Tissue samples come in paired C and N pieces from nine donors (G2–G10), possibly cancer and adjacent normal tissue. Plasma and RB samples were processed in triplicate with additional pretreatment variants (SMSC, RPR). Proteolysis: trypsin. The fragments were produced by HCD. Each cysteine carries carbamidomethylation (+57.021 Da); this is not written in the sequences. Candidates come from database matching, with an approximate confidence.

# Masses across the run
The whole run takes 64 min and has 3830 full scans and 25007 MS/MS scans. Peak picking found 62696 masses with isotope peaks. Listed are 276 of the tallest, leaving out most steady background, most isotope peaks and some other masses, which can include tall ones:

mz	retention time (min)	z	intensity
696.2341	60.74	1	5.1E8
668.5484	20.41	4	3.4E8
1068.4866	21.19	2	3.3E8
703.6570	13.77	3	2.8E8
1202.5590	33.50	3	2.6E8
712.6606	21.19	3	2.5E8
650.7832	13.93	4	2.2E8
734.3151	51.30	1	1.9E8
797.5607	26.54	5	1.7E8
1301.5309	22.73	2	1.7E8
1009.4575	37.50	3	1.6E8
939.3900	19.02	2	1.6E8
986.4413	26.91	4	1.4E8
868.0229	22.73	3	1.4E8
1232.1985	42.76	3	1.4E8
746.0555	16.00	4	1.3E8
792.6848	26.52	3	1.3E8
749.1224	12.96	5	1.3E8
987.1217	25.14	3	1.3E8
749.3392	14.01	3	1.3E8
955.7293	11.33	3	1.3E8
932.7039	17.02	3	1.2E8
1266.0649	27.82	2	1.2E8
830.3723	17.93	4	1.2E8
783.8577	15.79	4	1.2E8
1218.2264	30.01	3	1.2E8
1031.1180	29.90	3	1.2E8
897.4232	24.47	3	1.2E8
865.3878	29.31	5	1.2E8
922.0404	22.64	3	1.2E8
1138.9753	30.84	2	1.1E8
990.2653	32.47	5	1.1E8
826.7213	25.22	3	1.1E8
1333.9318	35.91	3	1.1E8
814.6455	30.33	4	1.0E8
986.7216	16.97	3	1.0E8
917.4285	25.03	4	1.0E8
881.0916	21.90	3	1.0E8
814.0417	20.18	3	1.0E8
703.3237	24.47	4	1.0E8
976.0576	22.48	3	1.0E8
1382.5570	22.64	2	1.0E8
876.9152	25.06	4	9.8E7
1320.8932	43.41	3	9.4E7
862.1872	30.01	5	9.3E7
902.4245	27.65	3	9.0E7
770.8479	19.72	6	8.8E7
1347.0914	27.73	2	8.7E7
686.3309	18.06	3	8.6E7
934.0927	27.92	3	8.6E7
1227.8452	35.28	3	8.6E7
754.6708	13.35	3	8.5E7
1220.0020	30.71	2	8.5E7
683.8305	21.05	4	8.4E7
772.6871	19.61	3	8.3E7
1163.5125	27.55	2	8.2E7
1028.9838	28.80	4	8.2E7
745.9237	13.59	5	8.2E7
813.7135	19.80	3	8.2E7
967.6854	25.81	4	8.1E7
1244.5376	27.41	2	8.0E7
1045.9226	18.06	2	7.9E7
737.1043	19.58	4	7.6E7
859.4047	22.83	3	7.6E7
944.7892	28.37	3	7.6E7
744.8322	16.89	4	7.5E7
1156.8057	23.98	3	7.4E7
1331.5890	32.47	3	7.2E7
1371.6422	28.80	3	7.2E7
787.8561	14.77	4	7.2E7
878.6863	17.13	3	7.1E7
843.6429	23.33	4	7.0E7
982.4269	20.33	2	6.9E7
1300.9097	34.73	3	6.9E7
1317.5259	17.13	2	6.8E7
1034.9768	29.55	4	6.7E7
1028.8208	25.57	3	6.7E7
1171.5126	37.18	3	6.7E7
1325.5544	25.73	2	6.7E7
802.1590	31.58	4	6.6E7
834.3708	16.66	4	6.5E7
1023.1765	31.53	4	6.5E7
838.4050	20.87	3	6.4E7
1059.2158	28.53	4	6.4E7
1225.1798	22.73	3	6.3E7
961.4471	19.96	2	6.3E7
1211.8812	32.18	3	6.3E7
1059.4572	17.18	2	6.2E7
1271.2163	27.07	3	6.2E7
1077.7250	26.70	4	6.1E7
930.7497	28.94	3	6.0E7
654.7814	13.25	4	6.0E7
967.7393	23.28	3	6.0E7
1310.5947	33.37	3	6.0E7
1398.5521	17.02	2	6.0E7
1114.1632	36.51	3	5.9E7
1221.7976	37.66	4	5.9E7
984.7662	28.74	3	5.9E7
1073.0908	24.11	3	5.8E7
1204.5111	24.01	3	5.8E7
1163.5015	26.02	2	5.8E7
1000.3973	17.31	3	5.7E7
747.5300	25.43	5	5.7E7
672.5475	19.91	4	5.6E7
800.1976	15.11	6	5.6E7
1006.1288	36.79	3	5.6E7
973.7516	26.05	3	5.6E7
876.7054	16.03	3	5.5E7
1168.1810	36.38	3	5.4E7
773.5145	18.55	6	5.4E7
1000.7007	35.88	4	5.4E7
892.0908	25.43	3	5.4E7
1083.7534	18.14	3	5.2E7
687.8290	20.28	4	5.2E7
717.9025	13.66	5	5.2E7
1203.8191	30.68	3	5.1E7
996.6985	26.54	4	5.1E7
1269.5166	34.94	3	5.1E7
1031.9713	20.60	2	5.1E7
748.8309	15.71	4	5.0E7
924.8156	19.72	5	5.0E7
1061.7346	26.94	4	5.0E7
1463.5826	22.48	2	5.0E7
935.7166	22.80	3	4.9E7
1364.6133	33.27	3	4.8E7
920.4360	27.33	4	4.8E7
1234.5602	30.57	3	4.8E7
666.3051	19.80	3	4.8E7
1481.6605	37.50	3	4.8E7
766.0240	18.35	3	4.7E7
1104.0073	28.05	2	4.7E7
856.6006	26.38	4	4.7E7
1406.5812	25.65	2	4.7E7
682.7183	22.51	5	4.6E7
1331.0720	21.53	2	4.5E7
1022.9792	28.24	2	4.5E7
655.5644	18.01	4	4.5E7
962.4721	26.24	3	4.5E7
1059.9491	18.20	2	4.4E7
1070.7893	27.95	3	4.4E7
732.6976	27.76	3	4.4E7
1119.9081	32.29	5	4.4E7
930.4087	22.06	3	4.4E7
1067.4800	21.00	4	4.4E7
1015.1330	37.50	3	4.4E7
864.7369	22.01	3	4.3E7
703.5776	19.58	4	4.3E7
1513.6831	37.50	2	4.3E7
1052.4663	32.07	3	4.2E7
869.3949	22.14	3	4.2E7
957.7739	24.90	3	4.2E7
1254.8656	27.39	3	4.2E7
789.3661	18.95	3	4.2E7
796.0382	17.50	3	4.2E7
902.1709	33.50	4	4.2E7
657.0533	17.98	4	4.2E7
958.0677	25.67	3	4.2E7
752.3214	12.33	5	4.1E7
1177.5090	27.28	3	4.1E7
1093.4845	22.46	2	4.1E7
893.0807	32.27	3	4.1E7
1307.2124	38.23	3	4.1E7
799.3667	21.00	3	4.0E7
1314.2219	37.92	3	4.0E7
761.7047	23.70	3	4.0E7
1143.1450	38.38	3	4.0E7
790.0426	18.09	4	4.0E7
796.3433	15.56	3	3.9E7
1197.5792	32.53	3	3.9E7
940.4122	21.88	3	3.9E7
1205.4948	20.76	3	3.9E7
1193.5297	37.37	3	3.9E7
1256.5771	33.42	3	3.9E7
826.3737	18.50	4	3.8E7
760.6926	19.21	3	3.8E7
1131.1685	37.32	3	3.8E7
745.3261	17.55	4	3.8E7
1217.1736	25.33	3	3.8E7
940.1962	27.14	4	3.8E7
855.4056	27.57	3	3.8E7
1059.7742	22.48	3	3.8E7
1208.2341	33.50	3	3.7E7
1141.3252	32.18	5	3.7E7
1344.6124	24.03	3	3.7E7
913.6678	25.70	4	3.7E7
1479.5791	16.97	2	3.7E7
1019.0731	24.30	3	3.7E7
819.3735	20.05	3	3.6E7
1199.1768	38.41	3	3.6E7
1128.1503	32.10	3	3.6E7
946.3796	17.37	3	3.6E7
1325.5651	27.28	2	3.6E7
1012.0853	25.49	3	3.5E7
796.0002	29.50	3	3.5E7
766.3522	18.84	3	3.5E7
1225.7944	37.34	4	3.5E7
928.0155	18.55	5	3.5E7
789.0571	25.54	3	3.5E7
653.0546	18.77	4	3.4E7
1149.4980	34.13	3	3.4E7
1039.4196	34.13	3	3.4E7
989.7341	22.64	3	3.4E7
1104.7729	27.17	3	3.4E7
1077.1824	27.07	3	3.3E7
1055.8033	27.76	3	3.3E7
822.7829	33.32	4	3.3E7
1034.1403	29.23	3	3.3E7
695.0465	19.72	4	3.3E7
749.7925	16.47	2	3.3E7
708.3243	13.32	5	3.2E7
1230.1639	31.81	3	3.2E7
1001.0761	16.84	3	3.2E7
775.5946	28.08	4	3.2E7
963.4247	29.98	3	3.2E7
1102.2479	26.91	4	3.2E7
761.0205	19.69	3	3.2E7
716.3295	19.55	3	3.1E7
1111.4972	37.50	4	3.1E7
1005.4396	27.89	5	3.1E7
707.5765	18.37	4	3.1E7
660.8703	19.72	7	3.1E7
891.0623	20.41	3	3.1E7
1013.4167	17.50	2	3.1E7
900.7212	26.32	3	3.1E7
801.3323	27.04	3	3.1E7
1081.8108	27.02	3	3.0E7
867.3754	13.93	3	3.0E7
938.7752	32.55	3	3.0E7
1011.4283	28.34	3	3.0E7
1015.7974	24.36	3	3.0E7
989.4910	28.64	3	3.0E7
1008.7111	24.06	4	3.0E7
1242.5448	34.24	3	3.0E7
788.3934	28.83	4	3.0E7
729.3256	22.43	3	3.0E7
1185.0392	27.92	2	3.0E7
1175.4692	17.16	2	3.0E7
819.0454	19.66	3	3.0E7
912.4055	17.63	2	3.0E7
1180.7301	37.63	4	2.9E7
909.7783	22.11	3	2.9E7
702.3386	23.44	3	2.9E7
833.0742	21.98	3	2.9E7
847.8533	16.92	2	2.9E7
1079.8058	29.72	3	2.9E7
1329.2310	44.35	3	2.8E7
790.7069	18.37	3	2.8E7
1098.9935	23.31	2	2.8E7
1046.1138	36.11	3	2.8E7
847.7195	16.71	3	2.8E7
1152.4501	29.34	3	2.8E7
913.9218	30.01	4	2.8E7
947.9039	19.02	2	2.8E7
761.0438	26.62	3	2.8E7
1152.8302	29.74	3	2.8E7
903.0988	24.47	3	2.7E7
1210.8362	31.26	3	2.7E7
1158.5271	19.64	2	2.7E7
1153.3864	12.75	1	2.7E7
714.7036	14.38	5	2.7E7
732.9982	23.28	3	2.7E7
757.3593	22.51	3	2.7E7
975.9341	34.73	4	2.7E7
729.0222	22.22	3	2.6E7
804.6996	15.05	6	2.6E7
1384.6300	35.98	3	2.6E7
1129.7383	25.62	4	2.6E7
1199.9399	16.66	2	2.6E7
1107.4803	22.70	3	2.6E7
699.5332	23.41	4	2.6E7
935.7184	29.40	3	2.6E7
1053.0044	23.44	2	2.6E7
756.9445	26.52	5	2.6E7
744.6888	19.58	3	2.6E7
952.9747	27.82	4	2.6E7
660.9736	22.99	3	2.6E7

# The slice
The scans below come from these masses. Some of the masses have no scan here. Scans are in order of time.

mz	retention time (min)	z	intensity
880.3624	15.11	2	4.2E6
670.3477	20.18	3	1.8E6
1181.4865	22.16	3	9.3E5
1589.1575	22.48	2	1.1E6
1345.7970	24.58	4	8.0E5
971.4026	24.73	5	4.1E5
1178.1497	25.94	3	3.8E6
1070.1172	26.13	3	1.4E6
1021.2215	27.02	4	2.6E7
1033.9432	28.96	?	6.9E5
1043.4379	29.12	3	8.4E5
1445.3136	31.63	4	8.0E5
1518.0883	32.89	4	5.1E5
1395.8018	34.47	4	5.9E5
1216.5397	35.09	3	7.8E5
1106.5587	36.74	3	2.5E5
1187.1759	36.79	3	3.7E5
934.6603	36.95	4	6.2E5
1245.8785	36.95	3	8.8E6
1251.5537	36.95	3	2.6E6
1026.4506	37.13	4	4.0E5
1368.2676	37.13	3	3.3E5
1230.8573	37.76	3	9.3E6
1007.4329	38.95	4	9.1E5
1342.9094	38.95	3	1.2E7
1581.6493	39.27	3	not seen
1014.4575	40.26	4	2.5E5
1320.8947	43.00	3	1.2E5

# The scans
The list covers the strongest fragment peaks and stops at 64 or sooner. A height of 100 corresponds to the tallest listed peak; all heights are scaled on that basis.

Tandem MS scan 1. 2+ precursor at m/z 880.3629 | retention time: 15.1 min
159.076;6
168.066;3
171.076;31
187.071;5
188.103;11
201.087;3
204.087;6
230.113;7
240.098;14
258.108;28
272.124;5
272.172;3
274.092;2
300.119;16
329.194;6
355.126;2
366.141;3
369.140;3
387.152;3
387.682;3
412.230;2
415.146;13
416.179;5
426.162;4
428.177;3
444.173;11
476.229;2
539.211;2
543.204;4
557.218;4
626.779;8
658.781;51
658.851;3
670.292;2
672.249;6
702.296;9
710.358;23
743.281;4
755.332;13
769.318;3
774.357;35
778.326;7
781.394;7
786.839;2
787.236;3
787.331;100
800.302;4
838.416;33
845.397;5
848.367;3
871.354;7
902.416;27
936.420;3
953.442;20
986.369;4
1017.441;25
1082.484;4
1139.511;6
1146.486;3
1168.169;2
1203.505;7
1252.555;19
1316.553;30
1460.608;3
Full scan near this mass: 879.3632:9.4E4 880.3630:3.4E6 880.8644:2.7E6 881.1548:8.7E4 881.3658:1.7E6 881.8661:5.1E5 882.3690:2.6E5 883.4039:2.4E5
Candidate: not identified

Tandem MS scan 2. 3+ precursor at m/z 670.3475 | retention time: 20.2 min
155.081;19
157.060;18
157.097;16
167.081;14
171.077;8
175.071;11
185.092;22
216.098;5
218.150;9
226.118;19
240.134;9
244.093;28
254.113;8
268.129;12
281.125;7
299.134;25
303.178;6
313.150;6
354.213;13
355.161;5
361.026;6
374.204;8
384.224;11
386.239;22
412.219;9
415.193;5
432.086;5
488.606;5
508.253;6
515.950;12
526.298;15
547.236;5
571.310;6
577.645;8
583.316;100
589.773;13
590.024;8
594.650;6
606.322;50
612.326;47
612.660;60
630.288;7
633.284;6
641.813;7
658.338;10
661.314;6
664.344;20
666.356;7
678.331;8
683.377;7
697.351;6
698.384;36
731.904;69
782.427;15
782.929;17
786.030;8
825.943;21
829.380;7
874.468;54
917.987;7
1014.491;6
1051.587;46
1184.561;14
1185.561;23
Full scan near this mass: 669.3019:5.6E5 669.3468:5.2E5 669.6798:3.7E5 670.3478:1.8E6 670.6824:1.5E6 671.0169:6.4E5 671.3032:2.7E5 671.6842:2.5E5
Candidate: SSSPSTPSNIPQKPSQPAAK
How sure: 0.99
Also possible: none close
Annotation: 157.060 = b2-H2O, 157.097 = int. SP-CO, 167.081 = int. SP-H2O, 175.071 = b2, 185.092 = int. SP, 216.098 = int. SQ, 218.150 = y2, 226.118 = int. PQ, 240.134 = int. PAA, 244.093 = b3-H2O, 281.125 = int. PSN-H2O, 299.134 = int. PSN, 313.150 = int. PSQ, 354.213 = int. PQK, 386.239 = y4, 412.219 = int. PSNI, 526.298 = y10^2, 547.236 = b6, 583.316 = y6-H2O, 612.326 = y18^3, 612.660 = y18^3 M+1, 664.344 = prec-H2O^3, 666.356 = int. PQKPSQ, 683.377 = y13^2, 698.384 = y7, 731.904 = y14^2, 782.427 = y15^2, 782.929 = y15^2 M+1, 825.943 = y16^2, 874.468 = y17^2, 917.987 = y18^2, 1051.587 = y10

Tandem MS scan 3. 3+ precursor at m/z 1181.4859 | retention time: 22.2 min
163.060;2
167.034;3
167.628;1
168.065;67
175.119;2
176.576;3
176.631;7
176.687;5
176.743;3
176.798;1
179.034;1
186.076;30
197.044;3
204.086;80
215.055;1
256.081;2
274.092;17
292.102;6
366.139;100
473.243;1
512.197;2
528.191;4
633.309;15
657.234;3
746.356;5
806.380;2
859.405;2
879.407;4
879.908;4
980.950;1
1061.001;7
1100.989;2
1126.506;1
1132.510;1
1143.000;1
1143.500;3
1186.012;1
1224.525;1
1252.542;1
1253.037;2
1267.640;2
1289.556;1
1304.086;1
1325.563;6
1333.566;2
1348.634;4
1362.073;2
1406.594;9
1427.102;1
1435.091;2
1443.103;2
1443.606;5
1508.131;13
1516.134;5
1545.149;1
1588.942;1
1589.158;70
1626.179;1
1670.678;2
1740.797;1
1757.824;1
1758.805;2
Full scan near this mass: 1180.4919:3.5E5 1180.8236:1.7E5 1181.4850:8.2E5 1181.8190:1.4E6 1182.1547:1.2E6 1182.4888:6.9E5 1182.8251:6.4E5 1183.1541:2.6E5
Candidate: none found

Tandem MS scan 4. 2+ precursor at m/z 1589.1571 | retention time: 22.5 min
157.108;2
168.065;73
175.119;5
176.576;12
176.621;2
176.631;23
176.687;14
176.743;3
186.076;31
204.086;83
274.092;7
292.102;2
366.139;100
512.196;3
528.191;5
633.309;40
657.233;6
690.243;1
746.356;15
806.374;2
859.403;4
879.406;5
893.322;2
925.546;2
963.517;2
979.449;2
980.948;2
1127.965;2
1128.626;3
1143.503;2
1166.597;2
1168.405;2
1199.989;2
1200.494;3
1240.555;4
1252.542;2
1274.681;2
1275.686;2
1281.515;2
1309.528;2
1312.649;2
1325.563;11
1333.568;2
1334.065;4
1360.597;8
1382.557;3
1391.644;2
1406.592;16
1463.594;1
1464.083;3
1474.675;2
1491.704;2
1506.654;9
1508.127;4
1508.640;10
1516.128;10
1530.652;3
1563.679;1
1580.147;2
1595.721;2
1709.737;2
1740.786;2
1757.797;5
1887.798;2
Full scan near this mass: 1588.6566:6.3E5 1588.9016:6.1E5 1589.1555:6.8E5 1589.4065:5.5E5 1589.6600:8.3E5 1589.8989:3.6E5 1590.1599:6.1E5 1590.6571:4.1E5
Candidate: unknown

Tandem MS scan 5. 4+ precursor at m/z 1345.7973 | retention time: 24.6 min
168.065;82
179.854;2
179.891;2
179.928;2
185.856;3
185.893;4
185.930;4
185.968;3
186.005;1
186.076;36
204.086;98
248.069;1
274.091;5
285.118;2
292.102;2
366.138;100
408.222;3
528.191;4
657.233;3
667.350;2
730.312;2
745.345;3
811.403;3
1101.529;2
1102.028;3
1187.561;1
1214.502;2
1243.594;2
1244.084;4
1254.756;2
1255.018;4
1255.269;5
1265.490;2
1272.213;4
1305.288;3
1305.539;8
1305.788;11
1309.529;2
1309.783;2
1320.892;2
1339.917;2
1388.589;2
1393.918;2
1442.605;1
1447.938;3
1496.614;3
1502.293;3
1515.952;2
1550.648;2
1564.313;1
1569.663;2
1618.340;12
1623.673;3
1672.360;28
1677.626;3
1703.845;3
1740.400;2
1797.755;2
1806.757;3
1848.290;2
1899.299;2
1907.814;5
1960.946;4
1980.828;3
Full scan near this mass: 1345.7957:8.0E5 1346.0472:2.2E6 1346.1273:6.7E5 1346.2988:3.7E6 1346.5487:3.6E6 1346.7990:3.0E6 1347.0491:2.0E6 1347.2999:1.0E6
Candidate: no confident match

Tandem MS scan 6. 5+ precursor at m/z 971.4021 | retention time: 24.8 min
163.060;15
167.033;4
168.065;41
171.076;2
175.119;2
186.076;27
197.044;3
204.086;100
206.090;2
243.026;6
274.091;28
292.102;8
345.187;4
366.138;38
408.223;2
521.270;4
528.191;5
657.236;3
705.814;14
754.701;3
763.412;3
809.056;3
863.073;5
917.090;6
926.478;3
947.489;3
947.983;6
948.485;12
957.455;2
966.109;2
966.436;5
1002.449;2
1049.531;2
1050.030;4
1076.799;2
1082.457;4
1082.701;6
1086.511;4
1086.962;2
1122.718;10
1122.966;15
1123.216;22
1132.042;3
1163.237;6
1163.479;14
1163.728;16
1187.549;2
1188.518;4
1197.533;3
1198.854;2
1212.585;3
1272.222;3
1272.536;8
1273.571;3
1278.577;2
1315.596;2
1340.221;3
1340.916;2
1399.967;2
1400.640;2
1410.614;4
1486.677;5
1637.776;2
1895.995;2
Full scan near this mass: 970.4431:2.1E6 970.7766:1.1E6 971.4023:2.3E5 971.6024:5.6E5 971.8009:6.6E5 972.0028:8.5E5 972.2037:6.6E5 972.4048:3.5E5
Candidate: no peptide assigned

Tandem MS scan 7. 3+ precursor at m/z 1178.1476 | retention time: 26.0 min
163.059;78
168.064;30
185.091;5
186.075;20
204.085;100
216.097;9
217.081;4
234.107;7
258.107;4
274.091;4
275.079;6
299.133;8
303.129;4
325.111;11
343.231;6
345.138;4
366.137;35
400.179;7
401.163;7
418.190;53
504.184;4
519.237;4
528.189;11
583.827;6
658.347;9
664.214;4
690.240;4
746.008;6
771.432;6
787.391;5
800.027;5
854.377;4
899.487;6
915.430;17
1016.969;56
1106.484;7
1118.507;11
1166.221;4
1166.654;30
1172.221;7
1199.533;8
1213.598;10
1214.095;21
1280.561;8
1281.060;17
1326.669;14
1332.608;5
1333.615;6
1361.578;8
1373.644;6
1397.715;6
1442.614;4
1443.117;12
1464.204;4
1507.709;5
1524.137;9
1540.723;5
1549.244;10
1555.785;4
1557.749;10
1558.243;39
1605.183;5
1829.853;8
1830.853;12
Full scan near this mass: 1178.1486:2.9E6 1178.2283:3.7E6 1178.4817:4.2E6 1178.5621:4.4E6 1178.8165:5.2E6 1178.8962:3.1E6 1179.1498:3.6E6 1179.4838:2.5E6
Candidate: NCSAACPGLQLSNNPVK carrying about 1703 Da of N-glycan of unsettled composition
How sure: 0.90
Also possible: none close
Annotation: 168.064 = oxonium HexNAc-2H2O, 186.075 = oxonium HexNAc-H2O, 204.085 = oxonium HexNAc, 275.079 = b2, 343.231 = y3, 366.137 = oxonium HexHexNAc, 504.184 = b5, 528.189 = oxonium Hex2HexNAc, 583.827 = y11^2, 658.347 = y6, 664.214 = b6, 746.008 = Y2^3, 771.432 = y7, 800.027 = Y3^3, 899.487 = y8, 915.430 = Y0^2, 1016.969 = Y1^2, 1118.507 = Y2^2, 1166.654 = y11, 1199.533 = Y3^2, 1280.561 = Y4^2, 1281.060 = Y4^2 M+1, 1326.669 = y12, 1361.578 = Y5^2, 1397.715 = y13, 1555.785 = y15, 1829.853 = Y0, 1830.853 = Y0 M+1

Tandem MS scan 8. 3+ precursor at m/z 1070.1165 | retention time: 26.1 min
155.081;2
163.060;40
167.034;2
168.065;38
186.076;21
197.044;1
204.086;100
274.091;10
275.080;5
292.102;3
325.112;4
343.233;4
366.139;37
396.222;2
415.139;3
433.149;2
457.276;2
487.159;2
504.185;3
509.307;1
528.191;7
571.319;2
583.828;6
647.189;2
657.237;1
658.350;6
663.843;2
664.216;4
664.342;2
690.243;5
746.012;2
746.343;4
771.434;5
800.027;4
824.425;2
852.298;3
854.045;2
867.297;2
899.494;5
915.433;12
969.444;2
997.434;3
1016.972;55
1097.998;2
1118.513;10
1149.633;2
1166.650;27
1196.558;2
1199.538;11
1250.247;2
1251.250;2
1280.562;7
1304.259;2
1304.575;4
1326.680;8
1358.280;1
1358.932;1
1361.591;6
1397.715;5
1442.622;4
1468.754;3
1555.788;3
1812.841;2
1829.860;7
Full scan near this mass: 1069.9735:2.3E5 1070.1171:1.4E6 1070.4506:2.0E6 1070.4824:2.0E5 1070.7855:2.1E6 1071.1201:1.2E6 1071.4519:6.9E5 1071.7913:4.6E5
Candidate: NCSAACPGLQLSNNPVK, glycosylated (about 1378 Da of glycan, composition uncertain)
How sure: 0.90
Also possible: none close
Annotation: 155.081 = int. PG, 168.065 = oxonium HexNAc-2H2O, 186.076 = oxonium HexNAc-H2O, 204.086 = oxonium HexNAc, 275.080 = b2, 343.233 = y3, 366.139 = oxonium HexHexNAc, 396.222 = int. PGLQ, 415.139 = b4-H2O, 433.149 = b4, 457.276 = y4, 487.159 = b5-NH3, 504.185 = b5, 509.307 = int. PGLQL, 528.191 = oxonium Hex2HexNAc, 571.319 = y5, 583.828 = y11^2, 647.189 = b6-NH3, 658.350 = y6, 663.843 = y12^2, 664.216 = b6, 664.342 = y12^2 M+1, 746.012 = Y2^3, 746.343 = Y2^3 M+1, 771.434 = y7, 800.027 = Y3^3, 854.045 = Y4^3, 899.494 = y8, 915.433 = Y0^2, 1016.972 = Y1^2, 1118.513 = Y2^2, 1149.633 = y11-NH3, 1166.650 = y11, 1199.538 = Y3^2, 1280.562 = Y4^2, 1326.680 = y12, 1361.591 = Y5^2, 1397.715 = y13, 1468.754 = y14, 1555.788 = y15, 1829.860 = Y0

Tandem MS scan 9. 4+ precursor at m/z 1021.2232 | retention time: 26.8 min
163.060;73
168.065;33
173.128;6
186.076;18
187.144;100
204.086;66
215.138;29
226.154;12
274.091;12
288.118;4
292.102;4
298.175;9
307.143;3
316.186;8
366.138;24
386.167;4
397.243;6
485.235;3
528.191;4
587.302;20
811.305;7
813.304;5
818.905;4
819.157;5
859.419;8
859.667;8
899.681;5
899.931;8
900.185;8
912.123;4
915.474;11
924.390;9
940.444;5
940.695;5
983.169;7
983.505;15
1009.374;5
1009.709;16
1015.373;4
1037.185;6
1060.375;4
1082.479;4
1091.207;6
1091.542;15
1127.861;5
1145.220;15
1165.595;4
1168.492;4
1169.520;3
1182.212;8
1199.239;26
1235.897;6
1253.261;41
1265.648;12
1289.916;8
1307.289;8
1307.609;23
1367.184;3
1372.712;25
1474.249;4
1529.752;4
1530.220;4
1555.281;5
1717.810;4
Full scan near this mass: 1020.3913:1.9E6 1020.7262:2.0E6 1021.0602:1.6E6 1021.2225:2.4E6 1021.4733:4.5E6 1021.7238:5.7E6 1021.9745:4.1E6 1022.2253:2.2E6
Candidate: unassigned

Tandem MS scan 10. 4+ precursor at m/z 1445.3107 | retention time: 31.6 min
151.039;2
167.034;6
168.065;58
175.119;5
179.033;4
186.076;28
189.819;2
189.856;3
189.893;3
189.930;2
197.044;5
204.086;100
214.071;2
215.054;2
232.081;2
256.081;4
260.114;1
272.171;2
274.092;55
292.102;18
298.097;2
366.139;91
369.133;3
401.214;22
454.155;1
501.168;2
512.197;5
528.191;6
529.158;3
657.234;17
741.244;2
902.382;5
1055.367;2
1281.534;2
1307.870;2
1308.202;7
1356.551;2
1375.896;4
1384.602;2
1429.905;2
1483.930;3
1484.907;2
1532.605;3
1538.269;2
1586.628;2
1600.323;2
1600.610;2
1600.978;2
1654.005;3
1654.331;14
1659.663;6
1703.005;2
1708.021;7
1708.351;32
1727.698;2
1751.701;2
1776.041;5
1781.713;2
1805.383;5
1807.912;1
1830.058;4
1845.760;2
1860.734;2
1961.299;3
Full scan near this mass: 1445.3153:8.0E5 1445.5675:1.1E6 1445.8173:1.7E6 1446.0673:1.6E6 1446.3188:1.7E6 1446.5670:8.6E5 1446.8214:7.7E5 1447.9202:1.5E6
Candidate: ACHCPDAGGELICYQLPGCHGN[+2059.7349]FSDAEEGDPER
How sure: 0.90
Also possible: none close
Annotation: 168.065 = oxonium HexNAc-2H2O, 175.119 = y1, 186.076 = oxonium HexNAc-H2O, 204.086 = oxonium HexNAc, 256.081 = b4-H2O^2, 274.092 = oxonium NeuAc-H2O, 292.102 = oxonium NeuAc, 298.097 = int. CH, 366.139 = oxonium HexHexNAc, 369.133 = b3, 401.214 = y3, 501.168 = a4, 512.197 = oxonium HexHexNAcFuc, 528.191 = oxonium Hex2HexNAc, 529.158 = b4, 657.234 = oxonium HexHexNAcNeuAc, 741.244 = b6, 902.382 = y8, 1055.367 = b10, 1281.534 = b12, 1307.870 = Y1^3, 1308.202 = Y1^3 M+1, 1356.551 = Y1+Fuc^3, 1586.628 = b14-H2O, 1659.663 = b30^2, 1845.760 = b16, 1961.299 = Y1^2

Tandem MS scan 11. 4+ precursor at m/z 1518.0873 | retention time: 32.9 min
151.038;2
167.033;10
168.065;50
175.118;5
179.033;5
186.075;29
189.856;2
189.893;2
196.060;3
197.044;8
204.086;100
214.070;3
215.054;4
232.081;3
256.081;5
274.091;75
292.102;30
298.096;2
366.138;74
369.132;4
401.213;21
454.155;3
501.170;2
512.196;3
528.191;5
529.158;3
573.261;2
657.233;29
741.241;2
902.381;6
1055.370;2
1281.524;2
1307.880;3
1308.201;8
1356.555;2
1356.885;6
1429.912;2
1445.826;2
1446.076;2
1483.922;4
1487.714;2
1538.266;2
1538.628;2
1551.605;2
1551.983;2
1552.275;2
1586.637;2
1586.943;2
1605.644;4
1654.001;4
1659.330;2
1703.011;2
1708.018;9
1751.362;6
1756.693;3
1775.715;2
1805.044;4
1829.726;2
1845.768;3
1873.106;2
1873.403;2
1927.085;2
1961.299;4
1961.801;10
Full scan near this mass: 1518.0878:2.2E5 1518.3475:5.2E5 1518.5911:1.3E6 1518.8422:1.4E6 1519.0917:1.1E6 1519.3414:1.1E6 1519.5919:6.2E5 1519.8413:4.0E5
Candidate: ACHCPDAGGELICYQLPGCHGN[+2350.8304]FSDAEEGDPER
How sure: 0.90
Also possible: none close
Annotation: 168.065 = oxonium HexNAc-2H2O, 175.118 = y1, 186.075 = oxonium HexNAc-H2O, 204.086 = oxonium HexNAc, 256.081 = b4-H2O^2, 274.091 = oxonium NeuAc-H2O, 292.102 = oxonium NeuAc, 298.096 = int. CH, 366.138 = oxonium HexHexNAc, 369.132 = b3, 401.213 = y3, 501.170 = a4, 512.196 = oxonium HexHexNAcFuc, 528.191 = oxonium Hex2HexNAc, 529.158 = b4, 573.261 = y5, 657.233 = oxonium HexHexNAcNeuAc, 741.241 = b6, 902.381 = y8, 1055.370 = b10, 1281.524 = b12, 1356.555 = Y1+Fuc^3, 1356.885 = Y1+Fuc^3 M+1, 1538.628 = y28-NH3^2, 1845.768 = b16, 1961.299 = Y1^2, 1961.801 = Y1^2 M+1

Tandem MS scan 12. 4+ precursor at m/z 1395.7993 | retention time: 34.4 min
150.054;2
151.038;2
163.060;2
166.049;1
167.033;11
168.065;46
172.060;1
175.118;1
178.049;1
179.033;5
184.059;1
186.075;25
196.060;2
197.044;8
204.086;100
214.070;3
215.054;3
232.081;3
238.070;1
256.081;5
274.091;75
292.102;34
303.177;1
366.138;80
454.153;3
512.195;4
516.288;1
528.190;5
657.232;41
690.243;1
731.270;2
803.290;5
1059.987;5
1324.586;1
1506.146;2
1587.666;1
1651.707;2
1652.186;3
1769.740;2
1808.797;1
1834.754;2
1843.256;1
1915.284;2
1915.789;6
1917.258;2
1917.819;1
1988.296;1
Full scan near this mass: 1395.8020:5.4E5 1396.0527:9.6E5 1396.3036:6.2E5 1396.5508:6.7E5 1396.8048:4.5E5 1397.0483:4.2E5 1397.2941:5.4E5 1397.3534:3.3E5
Candidate: unidentified

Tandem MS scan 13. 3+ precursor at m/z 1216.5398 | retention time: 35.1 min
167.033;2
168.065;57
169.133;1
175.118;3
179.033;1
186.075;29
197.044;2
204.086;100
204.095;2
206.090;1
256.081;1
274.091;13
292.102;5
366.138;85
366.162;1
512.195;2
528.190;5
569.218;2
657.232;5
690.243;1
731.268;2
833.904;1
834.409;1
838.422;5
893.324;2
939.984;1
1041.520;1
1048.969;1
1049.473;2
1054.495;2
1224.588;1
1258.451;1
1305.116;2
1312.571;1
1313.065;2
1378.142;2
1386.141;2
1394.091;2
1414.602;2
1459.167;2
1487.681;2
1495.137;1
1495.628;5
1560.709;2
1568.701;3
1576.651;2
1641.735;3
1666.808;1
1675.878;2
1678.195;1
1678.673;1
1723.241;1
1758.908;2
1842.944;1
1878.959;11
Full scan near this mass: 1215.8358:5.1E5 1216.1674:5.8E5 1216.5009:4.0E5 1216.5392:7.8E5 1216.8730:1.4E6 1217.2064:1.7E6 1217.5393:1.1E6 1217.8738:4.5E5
Candidate: VLPVNVTDYCQLVR with an N-glycan of about 1972 Da, composition not settled
How sure: 0.90
Also possible: none close
Annotation: 168.065 = oxonium HexNAc-2H2O, 175.118 = y1, 186.075 = oxonium HexNAc-H2O, 204.086 = oxonium HexNAc, 366.138 = oxonium HexHexNAc, 512.195 = oxonium HexHexNAcFuc, 528.190 = oxonium Hex2HexNAc, 838.422 = y6, 939.984 = Y1^2, 1041.520 = Y2^2, 1054.495 = y8, 1675.878 = Y0, 1878.959 = Y1

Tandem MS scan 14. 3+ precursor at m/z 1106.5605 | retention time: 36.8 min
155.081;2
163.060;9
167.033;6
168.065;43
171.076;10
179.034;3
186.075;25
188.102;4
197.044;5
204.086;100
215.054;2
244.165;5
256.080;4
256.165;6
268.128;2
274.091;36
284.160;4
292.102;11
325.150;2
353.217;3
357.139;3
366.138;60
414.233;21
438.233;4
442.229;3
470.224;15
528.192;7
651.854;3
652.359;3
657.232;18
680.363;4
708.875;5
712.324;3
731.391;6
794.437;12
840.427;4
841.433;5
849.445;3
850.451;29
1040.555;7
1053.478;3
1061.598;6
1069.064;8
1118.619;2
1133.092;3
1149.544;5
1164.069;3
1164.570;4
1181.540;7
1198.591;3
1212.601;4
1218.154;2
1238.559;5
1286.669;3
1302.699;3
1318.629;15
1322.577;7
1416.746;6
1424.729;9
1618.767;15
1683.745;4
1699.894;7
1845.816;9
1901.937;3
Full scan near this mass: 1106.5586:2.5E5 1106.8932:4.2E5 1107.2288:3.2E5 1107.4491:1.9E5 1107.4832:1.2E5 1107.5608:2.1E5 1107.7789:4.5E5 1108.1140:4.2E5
Candidate: GEP[+15.9949]GIP[+15.9949]GDQGLQGPP[+15.9949]GIP[+15.9949]GIGGPSGPIGPP[+15.9949]GIP[+15.9949]GPK
How sure: 0.35
Also possible: none close
Annotation: 244.165 = y2, 268.128 = int. GPP[+15.9949], 284.160 = y3-NH3, 325.150 = int. GPP[+15.9949]G, 357.139 = b4, 414.233 = y4, 442.229 = a5, 470.224 = b5, 651.854 = y14^2, 652.359 = y14^2 M+1, 680.363 = y15^2, 708.875 = y16^2, 794.437 = y8, 850.451 = y19^2, 1040.555 = y23^2, 1053.478 = b11, 1061.598 = y11, 1069.064 = y24^2, 1118.619 = y12, 1133.092 = y25^2, 1181.540 = b12, 1218.154 = y27^2, 1238.559 = b13, 1302.699 = y14, 1416.746 = y16, 1424.729 = y31^2, 1618.767 = b17, 1699.894 = y19

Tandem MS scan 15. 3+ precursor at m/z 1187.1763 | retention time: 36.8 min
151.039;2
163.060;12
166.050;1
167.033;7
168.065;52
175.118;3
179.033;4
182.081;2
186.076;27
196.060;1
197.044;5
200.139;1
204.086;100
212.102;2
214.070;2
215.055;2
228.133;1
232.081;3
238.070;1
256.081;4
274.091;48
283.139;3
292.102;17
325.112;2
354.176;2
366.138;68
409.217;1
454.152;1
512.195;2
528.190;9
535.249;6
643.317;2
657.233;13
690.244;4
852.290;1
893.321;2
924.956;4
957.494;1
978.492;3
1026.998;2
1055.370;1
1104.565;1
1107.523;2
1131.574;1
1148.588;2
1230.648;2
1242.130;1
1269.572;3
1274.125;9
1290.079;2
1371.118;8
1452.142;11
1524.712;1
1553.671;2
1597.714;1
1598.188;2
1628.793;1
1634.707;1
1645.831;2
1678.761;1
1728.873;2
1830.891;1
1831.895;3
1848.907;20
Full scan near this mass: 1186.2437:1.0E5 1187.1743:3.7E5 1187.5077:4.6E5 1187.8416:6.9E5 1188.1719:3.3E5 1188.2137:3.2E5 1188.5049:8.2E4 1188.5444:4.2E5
Candidate: QVLSYGQNLSFSFR, glycosylated (about 1914 Da of glycan, composition uncertain)
How sure: 0.90
Also possible: none close
Annotation: 168.065 = oxonium HexNAc-2H2O, 175.118 = y1, 186.076 = oxonium HexNAc-H2O, 200.139 = a2, 204.086 = oxonium HexNAc, 228.133 = b2, 274.091 = oxonium NeuAc-H2O, 292.102 = oxonium NeuAc, 366.138 = oxonium HexHexNAc, 409.217 = y3, 528.190 = oxonium Hex2HexNAc, 643.317 = y5, 657.233 = oxonium HexHexNAcNeuAc, 924.956 = Y1^2, 1107.523 = Y3^2, 1269.572 = Y5^2, 1645.831 = Y0, 1848.907 = Y1

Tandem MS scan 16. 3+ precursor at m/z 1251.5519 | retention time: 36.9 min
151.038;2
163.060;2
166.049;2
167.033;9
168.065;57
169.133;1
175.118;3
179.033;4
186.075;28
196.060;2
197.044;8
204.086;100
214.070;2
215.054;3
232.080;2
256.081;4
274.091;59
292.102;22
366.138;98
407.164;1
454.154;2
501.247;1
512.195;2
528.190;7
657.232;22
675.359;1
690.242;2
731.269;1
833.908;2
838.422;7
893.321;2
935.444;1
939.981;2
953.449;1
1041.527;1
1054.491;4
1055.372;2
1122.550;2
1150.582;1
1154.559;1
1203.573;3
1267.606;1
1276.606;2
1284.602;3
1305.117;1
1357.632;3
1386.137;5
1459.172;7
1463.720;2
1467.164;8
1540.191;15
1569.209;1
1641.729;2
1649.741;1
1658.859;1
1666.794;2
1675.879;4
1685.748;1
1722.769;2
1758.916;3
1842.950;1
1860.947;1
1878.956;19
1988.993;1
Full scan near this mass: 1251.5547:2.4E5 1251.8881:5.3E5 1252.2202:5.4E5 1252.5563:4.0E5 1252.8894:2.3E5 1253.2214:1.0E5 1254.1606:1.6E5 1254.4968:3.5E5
Candidate: VLPVNVTDYCQLVR carrying about 2077 Da of N-glycan of unsettled composition
How sure: 0.90
Also possible: none close
Annotation: 168.065 = oxonium HexNAc-2H2O, 175.118 = y1, 186.075 = oxonium HexNAc-H2O, 204.086 = oxonium HexNAc, 366.138 = oxonium HexHexNAc, 501.247 = int. CQLV, 512.195 = oxonium HexHexNAcFuc, 528.190 = oxonium Hex2HexNAc, 675.359 = y5, 838.422 = y6, 935.444 = y7-H2O, 939.981 = Y1^2, 953.449 = y7, 1041.527 = Y2^2, 1054.491 = y8, 1122.550 = Y3^2, 1203.573 = Y4^2, 1267.606 = y10, 1284.602 = Y5^2, 1463.720 = y12, 1675.879 = Y0, 1878.956 = Y1

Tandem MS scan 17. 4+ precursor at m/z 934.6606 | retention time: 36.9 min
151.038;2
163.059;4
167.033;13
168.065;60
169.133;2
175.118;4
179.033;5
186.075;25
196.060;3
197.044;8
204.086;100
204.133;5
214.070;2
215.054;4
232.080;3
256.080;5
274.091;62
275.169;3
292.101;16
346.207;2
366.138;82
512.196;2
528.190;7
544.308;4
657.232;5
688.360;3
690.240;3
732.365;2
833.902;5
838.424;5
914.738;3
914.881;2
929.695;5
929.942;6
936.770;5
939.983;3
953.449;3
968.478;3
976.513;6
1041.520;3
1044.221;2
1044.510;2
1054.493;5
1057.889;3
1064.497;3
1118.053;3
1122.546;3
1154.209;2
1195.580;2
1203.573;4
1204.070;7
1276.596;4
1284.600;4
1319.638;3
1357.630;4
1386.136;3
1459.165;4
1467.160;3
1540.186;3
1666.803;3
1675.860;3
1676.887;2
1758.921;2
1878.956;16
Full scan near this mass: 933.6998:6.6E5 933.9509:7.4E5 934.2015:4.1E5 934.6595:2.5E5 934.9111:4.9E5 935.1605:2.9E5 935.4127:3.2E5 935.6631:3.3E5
Candidate: VLPVN[+2059.7349]VTDYCQLVR
How sure: 0.90
Also possible: none close
Annotation: 168.065 = oxonium HexNAc-2H2O, 175.118 = y1, 186.075 = oxonium HexNAc-H2O, 204.086 = oxonium HexNAc, 274.091 = oxonium NeuAc-H2O, 292.101 = oxonium NeuAc, 366.138 = oxonium HexHexNAc, 512.196 = oxonium HexHexNAcFuc, 528.190 = oxonium Hex2HexNAc, 657.232 = oxonium HexHexNAcNeuAc, 732.365 = y12^2, 838.424 = y6, 939.983 = Y1^2, 953.449 = y7, 1041.520 = Y2^2, 1054.493 = y8, 1122.546 = Y3^2, 1203.573 = Y4^2, 1204.070 = Y4^2 M+1, 1284.600 = Y5^2, 1675.860 = Y0, 1878.956 = Y1

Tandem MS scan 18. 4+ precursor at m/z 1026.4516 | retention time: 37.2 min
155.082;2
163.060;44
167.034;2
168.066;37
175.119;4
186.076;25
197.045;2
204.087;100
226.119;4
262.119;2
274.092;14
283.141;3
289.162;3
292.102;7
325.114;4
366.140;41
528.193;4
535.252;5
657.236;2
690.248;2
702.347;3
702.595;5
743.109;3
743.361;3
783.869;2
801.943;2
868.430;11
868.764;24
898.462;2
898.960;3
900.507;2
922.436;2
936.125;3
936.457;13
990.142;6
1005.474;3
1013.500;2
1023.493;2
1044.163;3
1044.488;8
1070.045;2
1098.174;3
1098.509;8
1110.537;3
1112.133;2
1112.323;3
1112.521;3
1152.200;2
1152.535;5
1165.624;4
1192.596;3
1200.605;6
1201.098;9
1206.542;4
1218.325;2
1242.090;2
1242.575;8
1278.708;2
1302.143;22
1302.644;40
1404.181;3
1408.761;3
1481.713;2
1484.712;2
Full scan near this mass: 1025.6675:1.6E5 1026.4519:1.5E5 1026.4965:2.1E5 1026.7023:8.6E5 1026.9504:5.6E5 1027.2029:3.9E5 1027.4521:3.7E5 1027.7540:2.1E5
Candidate: FNLTETSEAEIHQSFQHLLR, glycosylated (about 1703 Da of glycan, composition uncertain)
How sure: 0.90
Also possible: none close
Annotation: 168.066 = oxonium HexNAc-2H2O, 175.119 = y1, 186.076 = oxonium HexNAc-H2O, 204.087 = oxonium HexNAc, 262.119 = b2, 366.140 = oxonium HexHexNAc, 528.193 = oxonium Hex2HexNAc, 702.347 = Y2^4, 702.595 = Y2^4 M+1, 868.430 = Y1^3, 868.764 = Y1^3 M+1, 898.462 = y15^2, 898.960 = y15^2 M+1, 900.507 = y7, 936.125 = Y2^3, 990.142 = Y3^3, 1013.500 = y17^2, 1044.163 = Y4^3, 1070.045 = y18^2, 1098.174 = Y5^3, 1098.509 = Y5^3 M+1, 1165.624 = y9, 1200.605 = Y0^2, 1201.098 = Y0^2 M+1, 1278.708 = y10, 1302.143 = Y1^2, 1302.644 = Y1^2 M+1, 1484.712 = Y3^2

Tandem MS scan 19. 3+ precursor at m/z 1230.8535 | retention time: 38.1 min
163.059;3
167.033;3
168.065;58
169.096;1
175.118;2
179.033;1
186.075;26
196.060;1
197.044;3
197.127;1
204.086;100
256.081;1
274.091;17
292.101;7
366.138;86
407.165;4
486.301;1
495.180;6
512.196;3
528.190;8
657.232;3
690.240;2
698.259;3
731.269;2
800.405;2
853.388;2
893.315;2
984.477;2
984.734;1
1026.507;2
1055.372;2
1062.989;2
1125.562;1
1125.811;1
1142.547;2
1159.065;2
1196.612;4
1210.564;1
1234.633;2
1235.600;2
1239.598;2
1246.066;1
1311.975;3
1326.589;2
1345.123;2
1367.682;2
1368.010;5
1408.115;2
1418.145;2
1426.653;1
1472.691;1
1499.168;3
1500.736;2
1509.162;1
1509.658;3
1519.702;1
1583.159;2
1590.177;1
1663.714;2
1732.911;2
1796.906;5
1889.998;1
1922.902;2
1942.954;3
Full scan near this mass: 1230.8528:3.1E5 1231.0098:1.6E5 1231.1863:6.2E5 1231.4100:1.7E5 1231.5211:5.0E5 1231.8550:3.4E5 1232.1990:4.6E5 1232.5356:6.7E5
Candidate: none found

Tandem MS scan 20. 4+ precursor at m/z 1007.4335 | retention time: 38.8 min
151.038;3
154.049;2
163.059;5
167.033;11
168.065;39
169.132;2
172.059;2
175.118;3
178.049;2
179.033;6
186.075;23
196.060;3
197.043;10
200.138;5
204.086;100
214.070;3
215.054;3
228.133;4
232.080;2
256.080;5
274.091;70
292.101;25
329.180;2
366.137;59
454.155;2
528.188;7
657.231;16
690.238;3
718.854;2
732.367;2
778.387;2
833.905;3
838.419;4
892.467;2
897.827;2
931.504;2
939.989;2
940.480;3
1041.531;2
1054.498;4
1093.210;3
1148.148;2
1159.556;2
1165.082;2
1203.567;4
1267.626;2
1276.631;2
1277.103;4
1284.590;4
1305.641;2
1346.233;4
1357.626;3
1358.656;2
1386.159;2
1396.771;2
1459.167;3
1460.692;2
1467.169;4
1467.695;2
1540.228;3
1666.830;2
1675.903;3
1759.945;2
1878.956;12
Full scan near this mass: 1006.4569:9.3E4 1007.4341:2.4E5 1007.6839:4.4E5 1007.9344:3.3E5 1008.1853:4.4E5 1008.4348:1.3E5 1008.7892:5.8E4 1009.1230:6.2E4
Candidate: VLPVN[+2350.8304]VTDYCQLVR
How sure: 0.90
Also possible: none close
Annotation: 168.065 = oxonium HexNAc-2H2O, 175.118 = y1, 186.075 = oxonium HexNAc-H2O, 204.086 = oxonium HexNAc, 274.091 = oxonium NeuAc-H2O, 292.101 = oxonium NeuAc, 366.137 = oxonium HexHexNAc, 528.188 = oxonium Hex2HexNAc, 657.231 = oxonium HexHexNAcNeuAc, 732.367 = y12^2, 838.419 = y6, 939.989 = Y1^2, 1041.531 = Y2^2, 1054.498 = y8, 1203.567 = Y4^2, 1267.626 = y10, 1284.590 = Y5^2, 1675.903 = Y0, 1878.956 = Y1

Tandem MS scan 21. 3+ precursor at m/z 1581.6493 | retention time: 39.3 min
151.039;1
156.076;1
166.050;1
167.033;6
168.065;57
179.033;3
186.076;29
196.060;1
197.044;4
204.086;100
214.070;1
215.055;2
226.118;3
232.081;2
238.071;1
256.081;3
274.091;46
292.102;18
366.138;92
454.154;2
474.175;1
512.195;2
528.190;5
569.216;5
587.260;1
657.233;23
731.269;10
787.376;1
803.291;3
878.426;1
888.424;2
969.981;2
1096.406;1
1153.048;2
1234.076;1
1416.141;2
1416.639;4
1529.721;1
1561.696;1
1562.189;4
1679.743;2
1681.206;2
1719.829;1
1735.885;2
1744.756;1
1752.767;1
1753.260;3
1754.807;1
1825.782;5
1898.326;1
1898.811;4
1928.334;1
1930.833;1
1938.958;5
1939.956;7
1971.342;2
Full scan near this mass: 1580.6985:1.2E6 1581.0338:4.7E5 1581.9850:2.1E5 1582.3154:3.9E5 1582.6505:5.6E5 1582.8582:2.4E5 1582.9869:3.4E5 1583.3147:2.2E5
Candidate: ALPQPQN[+3007.0580]VTSLLGCTH
How sure: 0.90
Also possible: none close
Annotation: 156.076 = y1, 168.065 = oxonium HexNAc-2H2O, 186.076 = oxonium HexNAc-H2O, 204.086 = oxonium HexNAc, 226.118 = int. PQ, 274.091 = oxonium NeuAc-H2O, 292.102 = oxonium NeuAc, 366.138 = oxonium HexHexNAc, 474.175 = y4, 512.195 = oxonium HexHexNAcFuc, 528.190 = oxonium Hex2HexNAc, 587.260 = y5, 657.233 = oxonium HexHexNAcNeuAc, 787.376 = y7, 888.424 = y8, 969.981 = Y1^2, 1735.885 = Y0, 1938.958 = Y1, 1939.956 = Y1 M+1

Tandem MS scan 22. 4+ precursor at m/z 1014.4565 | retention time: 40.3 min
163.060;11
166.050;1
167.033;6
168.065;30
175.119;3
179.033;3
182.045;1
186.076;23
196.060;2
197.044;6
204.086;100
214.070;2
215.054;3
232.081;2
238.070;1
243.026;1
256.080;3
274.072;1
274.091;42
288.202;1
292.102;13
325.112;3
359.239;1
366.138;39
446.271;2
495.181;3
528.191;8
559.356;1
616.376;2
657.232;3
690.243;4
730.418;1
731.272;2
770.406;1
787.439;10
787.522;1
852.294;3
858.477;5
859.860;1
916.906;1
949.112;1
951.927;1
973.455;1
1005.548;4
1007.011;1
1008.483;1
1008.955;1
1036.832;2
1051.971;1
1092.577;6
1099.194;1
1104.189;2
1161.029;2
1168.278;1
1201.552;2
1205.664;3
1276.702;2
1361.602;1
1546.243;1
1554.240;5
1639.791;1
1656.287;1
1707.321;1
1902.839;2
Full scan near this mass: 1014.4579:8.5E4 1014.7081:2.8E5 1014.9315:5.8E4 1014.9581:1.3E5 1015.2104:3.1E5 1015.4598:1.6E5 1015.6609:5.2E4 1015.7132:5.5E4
Candidate: ADEATTQKQSGEDNQDLAISFAGNGLSALR + O-linked sugar of composition HexNAc1Hex1NeuAc2 (+947.323 Da) (site open)
How sure: 0.90
Also possible: none close
Annotation: 168.065 = oxonium HexNAc-2H2O, 175.119 = y1, 186.076 = oxonium HexNAc-H2O, 204.086 = oxonium HexNAc, 274.091 = oxonium NeuAc-H2O, 288.202 = y2, 292.102 = oxonium NeuAc, 359.239 = y3, 366.138 = oxonium HexHexNAc, 446.271 = y4, 559.356 = y5, 616.376 = y6, 657.232 = oxonium HexHexNAcNeuAc, 730.418 = y7, 770.406 = y8-NH3, 787.439 = y8, 858.477 = y9, 859.860 = b16^2, 951.927 = b18^2, 973.455 = b9, 1005.548 = y10, 1051.971 = b20^2, 1092.577 = y11, 1104.189 = Y1^3, 1161.029 = b22^2, 1205.664 = y12, 1276.702 = y13, 1554.240 = Y0^2, 1902.839 = b18

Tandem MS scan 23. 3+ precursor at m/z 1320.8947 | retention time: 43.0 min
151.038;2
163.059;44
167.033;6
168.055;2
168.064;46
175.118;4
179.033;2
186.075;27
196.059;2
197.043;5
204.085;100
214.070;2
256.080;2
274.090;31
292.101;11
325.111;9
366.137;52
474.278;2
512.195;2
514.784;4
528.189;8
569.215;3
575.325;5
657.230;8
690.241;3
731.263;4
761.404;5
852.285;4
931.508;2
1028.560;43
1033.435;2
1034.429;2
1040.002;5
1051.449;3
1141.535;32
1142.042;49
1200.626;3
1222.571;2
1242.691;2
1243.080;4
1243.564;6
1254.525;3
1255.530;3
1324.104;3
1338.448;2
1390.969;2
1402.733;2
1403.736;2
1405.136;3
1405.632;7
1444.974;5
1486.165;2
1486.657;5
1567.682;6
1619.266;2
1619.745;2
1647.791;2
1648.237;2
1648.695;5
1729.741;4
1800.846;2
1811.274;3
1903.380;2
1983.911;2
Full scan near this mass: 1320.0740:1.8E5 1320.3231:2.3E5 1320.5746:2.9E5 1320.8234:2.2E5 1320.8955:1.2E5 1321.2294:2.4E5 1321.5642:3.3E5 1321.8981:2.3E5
Candidate: TGYSGPNCTIPGLWTWLR, glycosylated (about 1882 Da of glycan, composition uncertain)
How sure: 0.90
Also possible: none close
Annotation: 168.064 = oxonium HexNAc-2H2O, 175.118 = y1, 186.075 = oxonium HexNAc-H2O, 204.085 = oxonium HexNAc, 274.090 = oxonium NeuAc-H2O, 292.101 = oxonium NeuAc, 366.137 = oxonium HexHexNAc, 474.278 = y3, 512.195 = oxonium HexHexNAcFuc, 514.784 = y8^2, 528.189 = oxonium Hex2HexNAc, 575.325 = y4, 657.230 = oxonium HexHexNAcNeuAc, 761.404 = y5, 931.508 = y7, 1028.560 = y8, 1033.435 = b10-H2O, 1040.002 = Y0^2, 1051.449 = b10, 1141.535 = Y1^2, 1142.042 = Y1^2 M+1, 1242.691 = y10, 1243.080 = Y2^2, 1324.104 = Y3^2, 1405.136 = Y4^2, 1405.632 = Y4^2 M+1, 1486.165 = Y5^2, 1486.657 = b14-H2O

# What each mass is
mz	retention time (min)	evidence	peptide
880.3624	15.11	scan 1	not assigned
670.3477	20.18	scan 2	SSSPSTPSNIPQKPSQPAAK
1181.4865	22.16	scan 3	not assigned
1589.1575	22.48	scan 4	not assigned
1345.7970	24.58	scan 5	not assigned
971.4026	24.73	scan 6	not assigned
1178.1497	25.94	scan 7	NCSAACPGLQLSNNPVK with an N-glycan of about 1703 Da, composition not settled
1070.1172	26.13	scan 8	NCSAACPGLQLSNNPVK with an N-glycan of about 1378 Da, composition not settled
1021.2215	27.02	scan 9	not assigned
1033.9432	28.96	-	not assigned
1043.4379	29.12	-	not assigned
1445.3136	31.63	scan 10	ACHCPDAGGELICYQLPGCHGN[+2059.7349]FSDAEEGDPER
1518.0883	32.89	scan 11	ACHCPDAGGELICYQLPGCHGN[+2350.8304]FSDAEEGDPER
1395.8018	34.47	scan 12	not assigned
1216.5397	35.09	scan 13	VLPVNVTDYCQLVR carrying about 1972 Da of N-glycan of unsettled composition
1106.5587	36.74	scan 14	GEP[+15.9949]GIP[+15.9949]GDQGLQGPP[+15.9949]GIP[+15.9949]GIGGPSGPIGPP[+15.9949]GIP[+15.9949]GPK (only a guess)
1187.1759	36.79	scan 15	QVLSYGQNLSFSFR plus an N-glycan near 1914 Da; its composition is open
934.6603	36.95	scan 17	VLPVN[+2059.7349]VTDYCQLVR
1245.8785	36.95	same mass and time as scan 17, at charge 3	VLPVN[+2059.7349]VTDYCQLVR
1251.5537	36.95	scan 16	VLPVNVTDYCQLVR with an N-glycan of about 2077 Da, composition not settled
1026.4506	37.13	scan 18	FNLTETSEAEIHQSFQHLLR, glycosylated (about 1703 Da of glycan, composition uncertain)
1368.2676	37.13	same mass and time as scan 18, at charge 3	FNLTETSEAEIHQSFQHLLR with an N-glycan of about 1703 Da, composition not settled
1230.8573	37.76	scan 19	not assigned
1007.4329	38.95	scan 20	VLPVN[+2350.8304]VTDYCQLVR
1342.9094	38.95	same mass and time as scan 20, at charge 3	VLPVN[+2350.8304]VTDYCQLVR
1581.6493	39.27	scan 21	ALPQPQN[+3007.0580]VTSLLGCTH
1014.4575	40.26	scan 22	ADEATTQKQSGEDNQDLAISFAGNGLSALR and O-linked sugar of composition HexNAc1Hex1NeuAc2 (+947.323 Da), position not fixed by the fragments
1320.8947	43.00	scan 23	TGYSGPNCTIPGLWTWLR plus an N-glycan near 1882 Da; its composition is open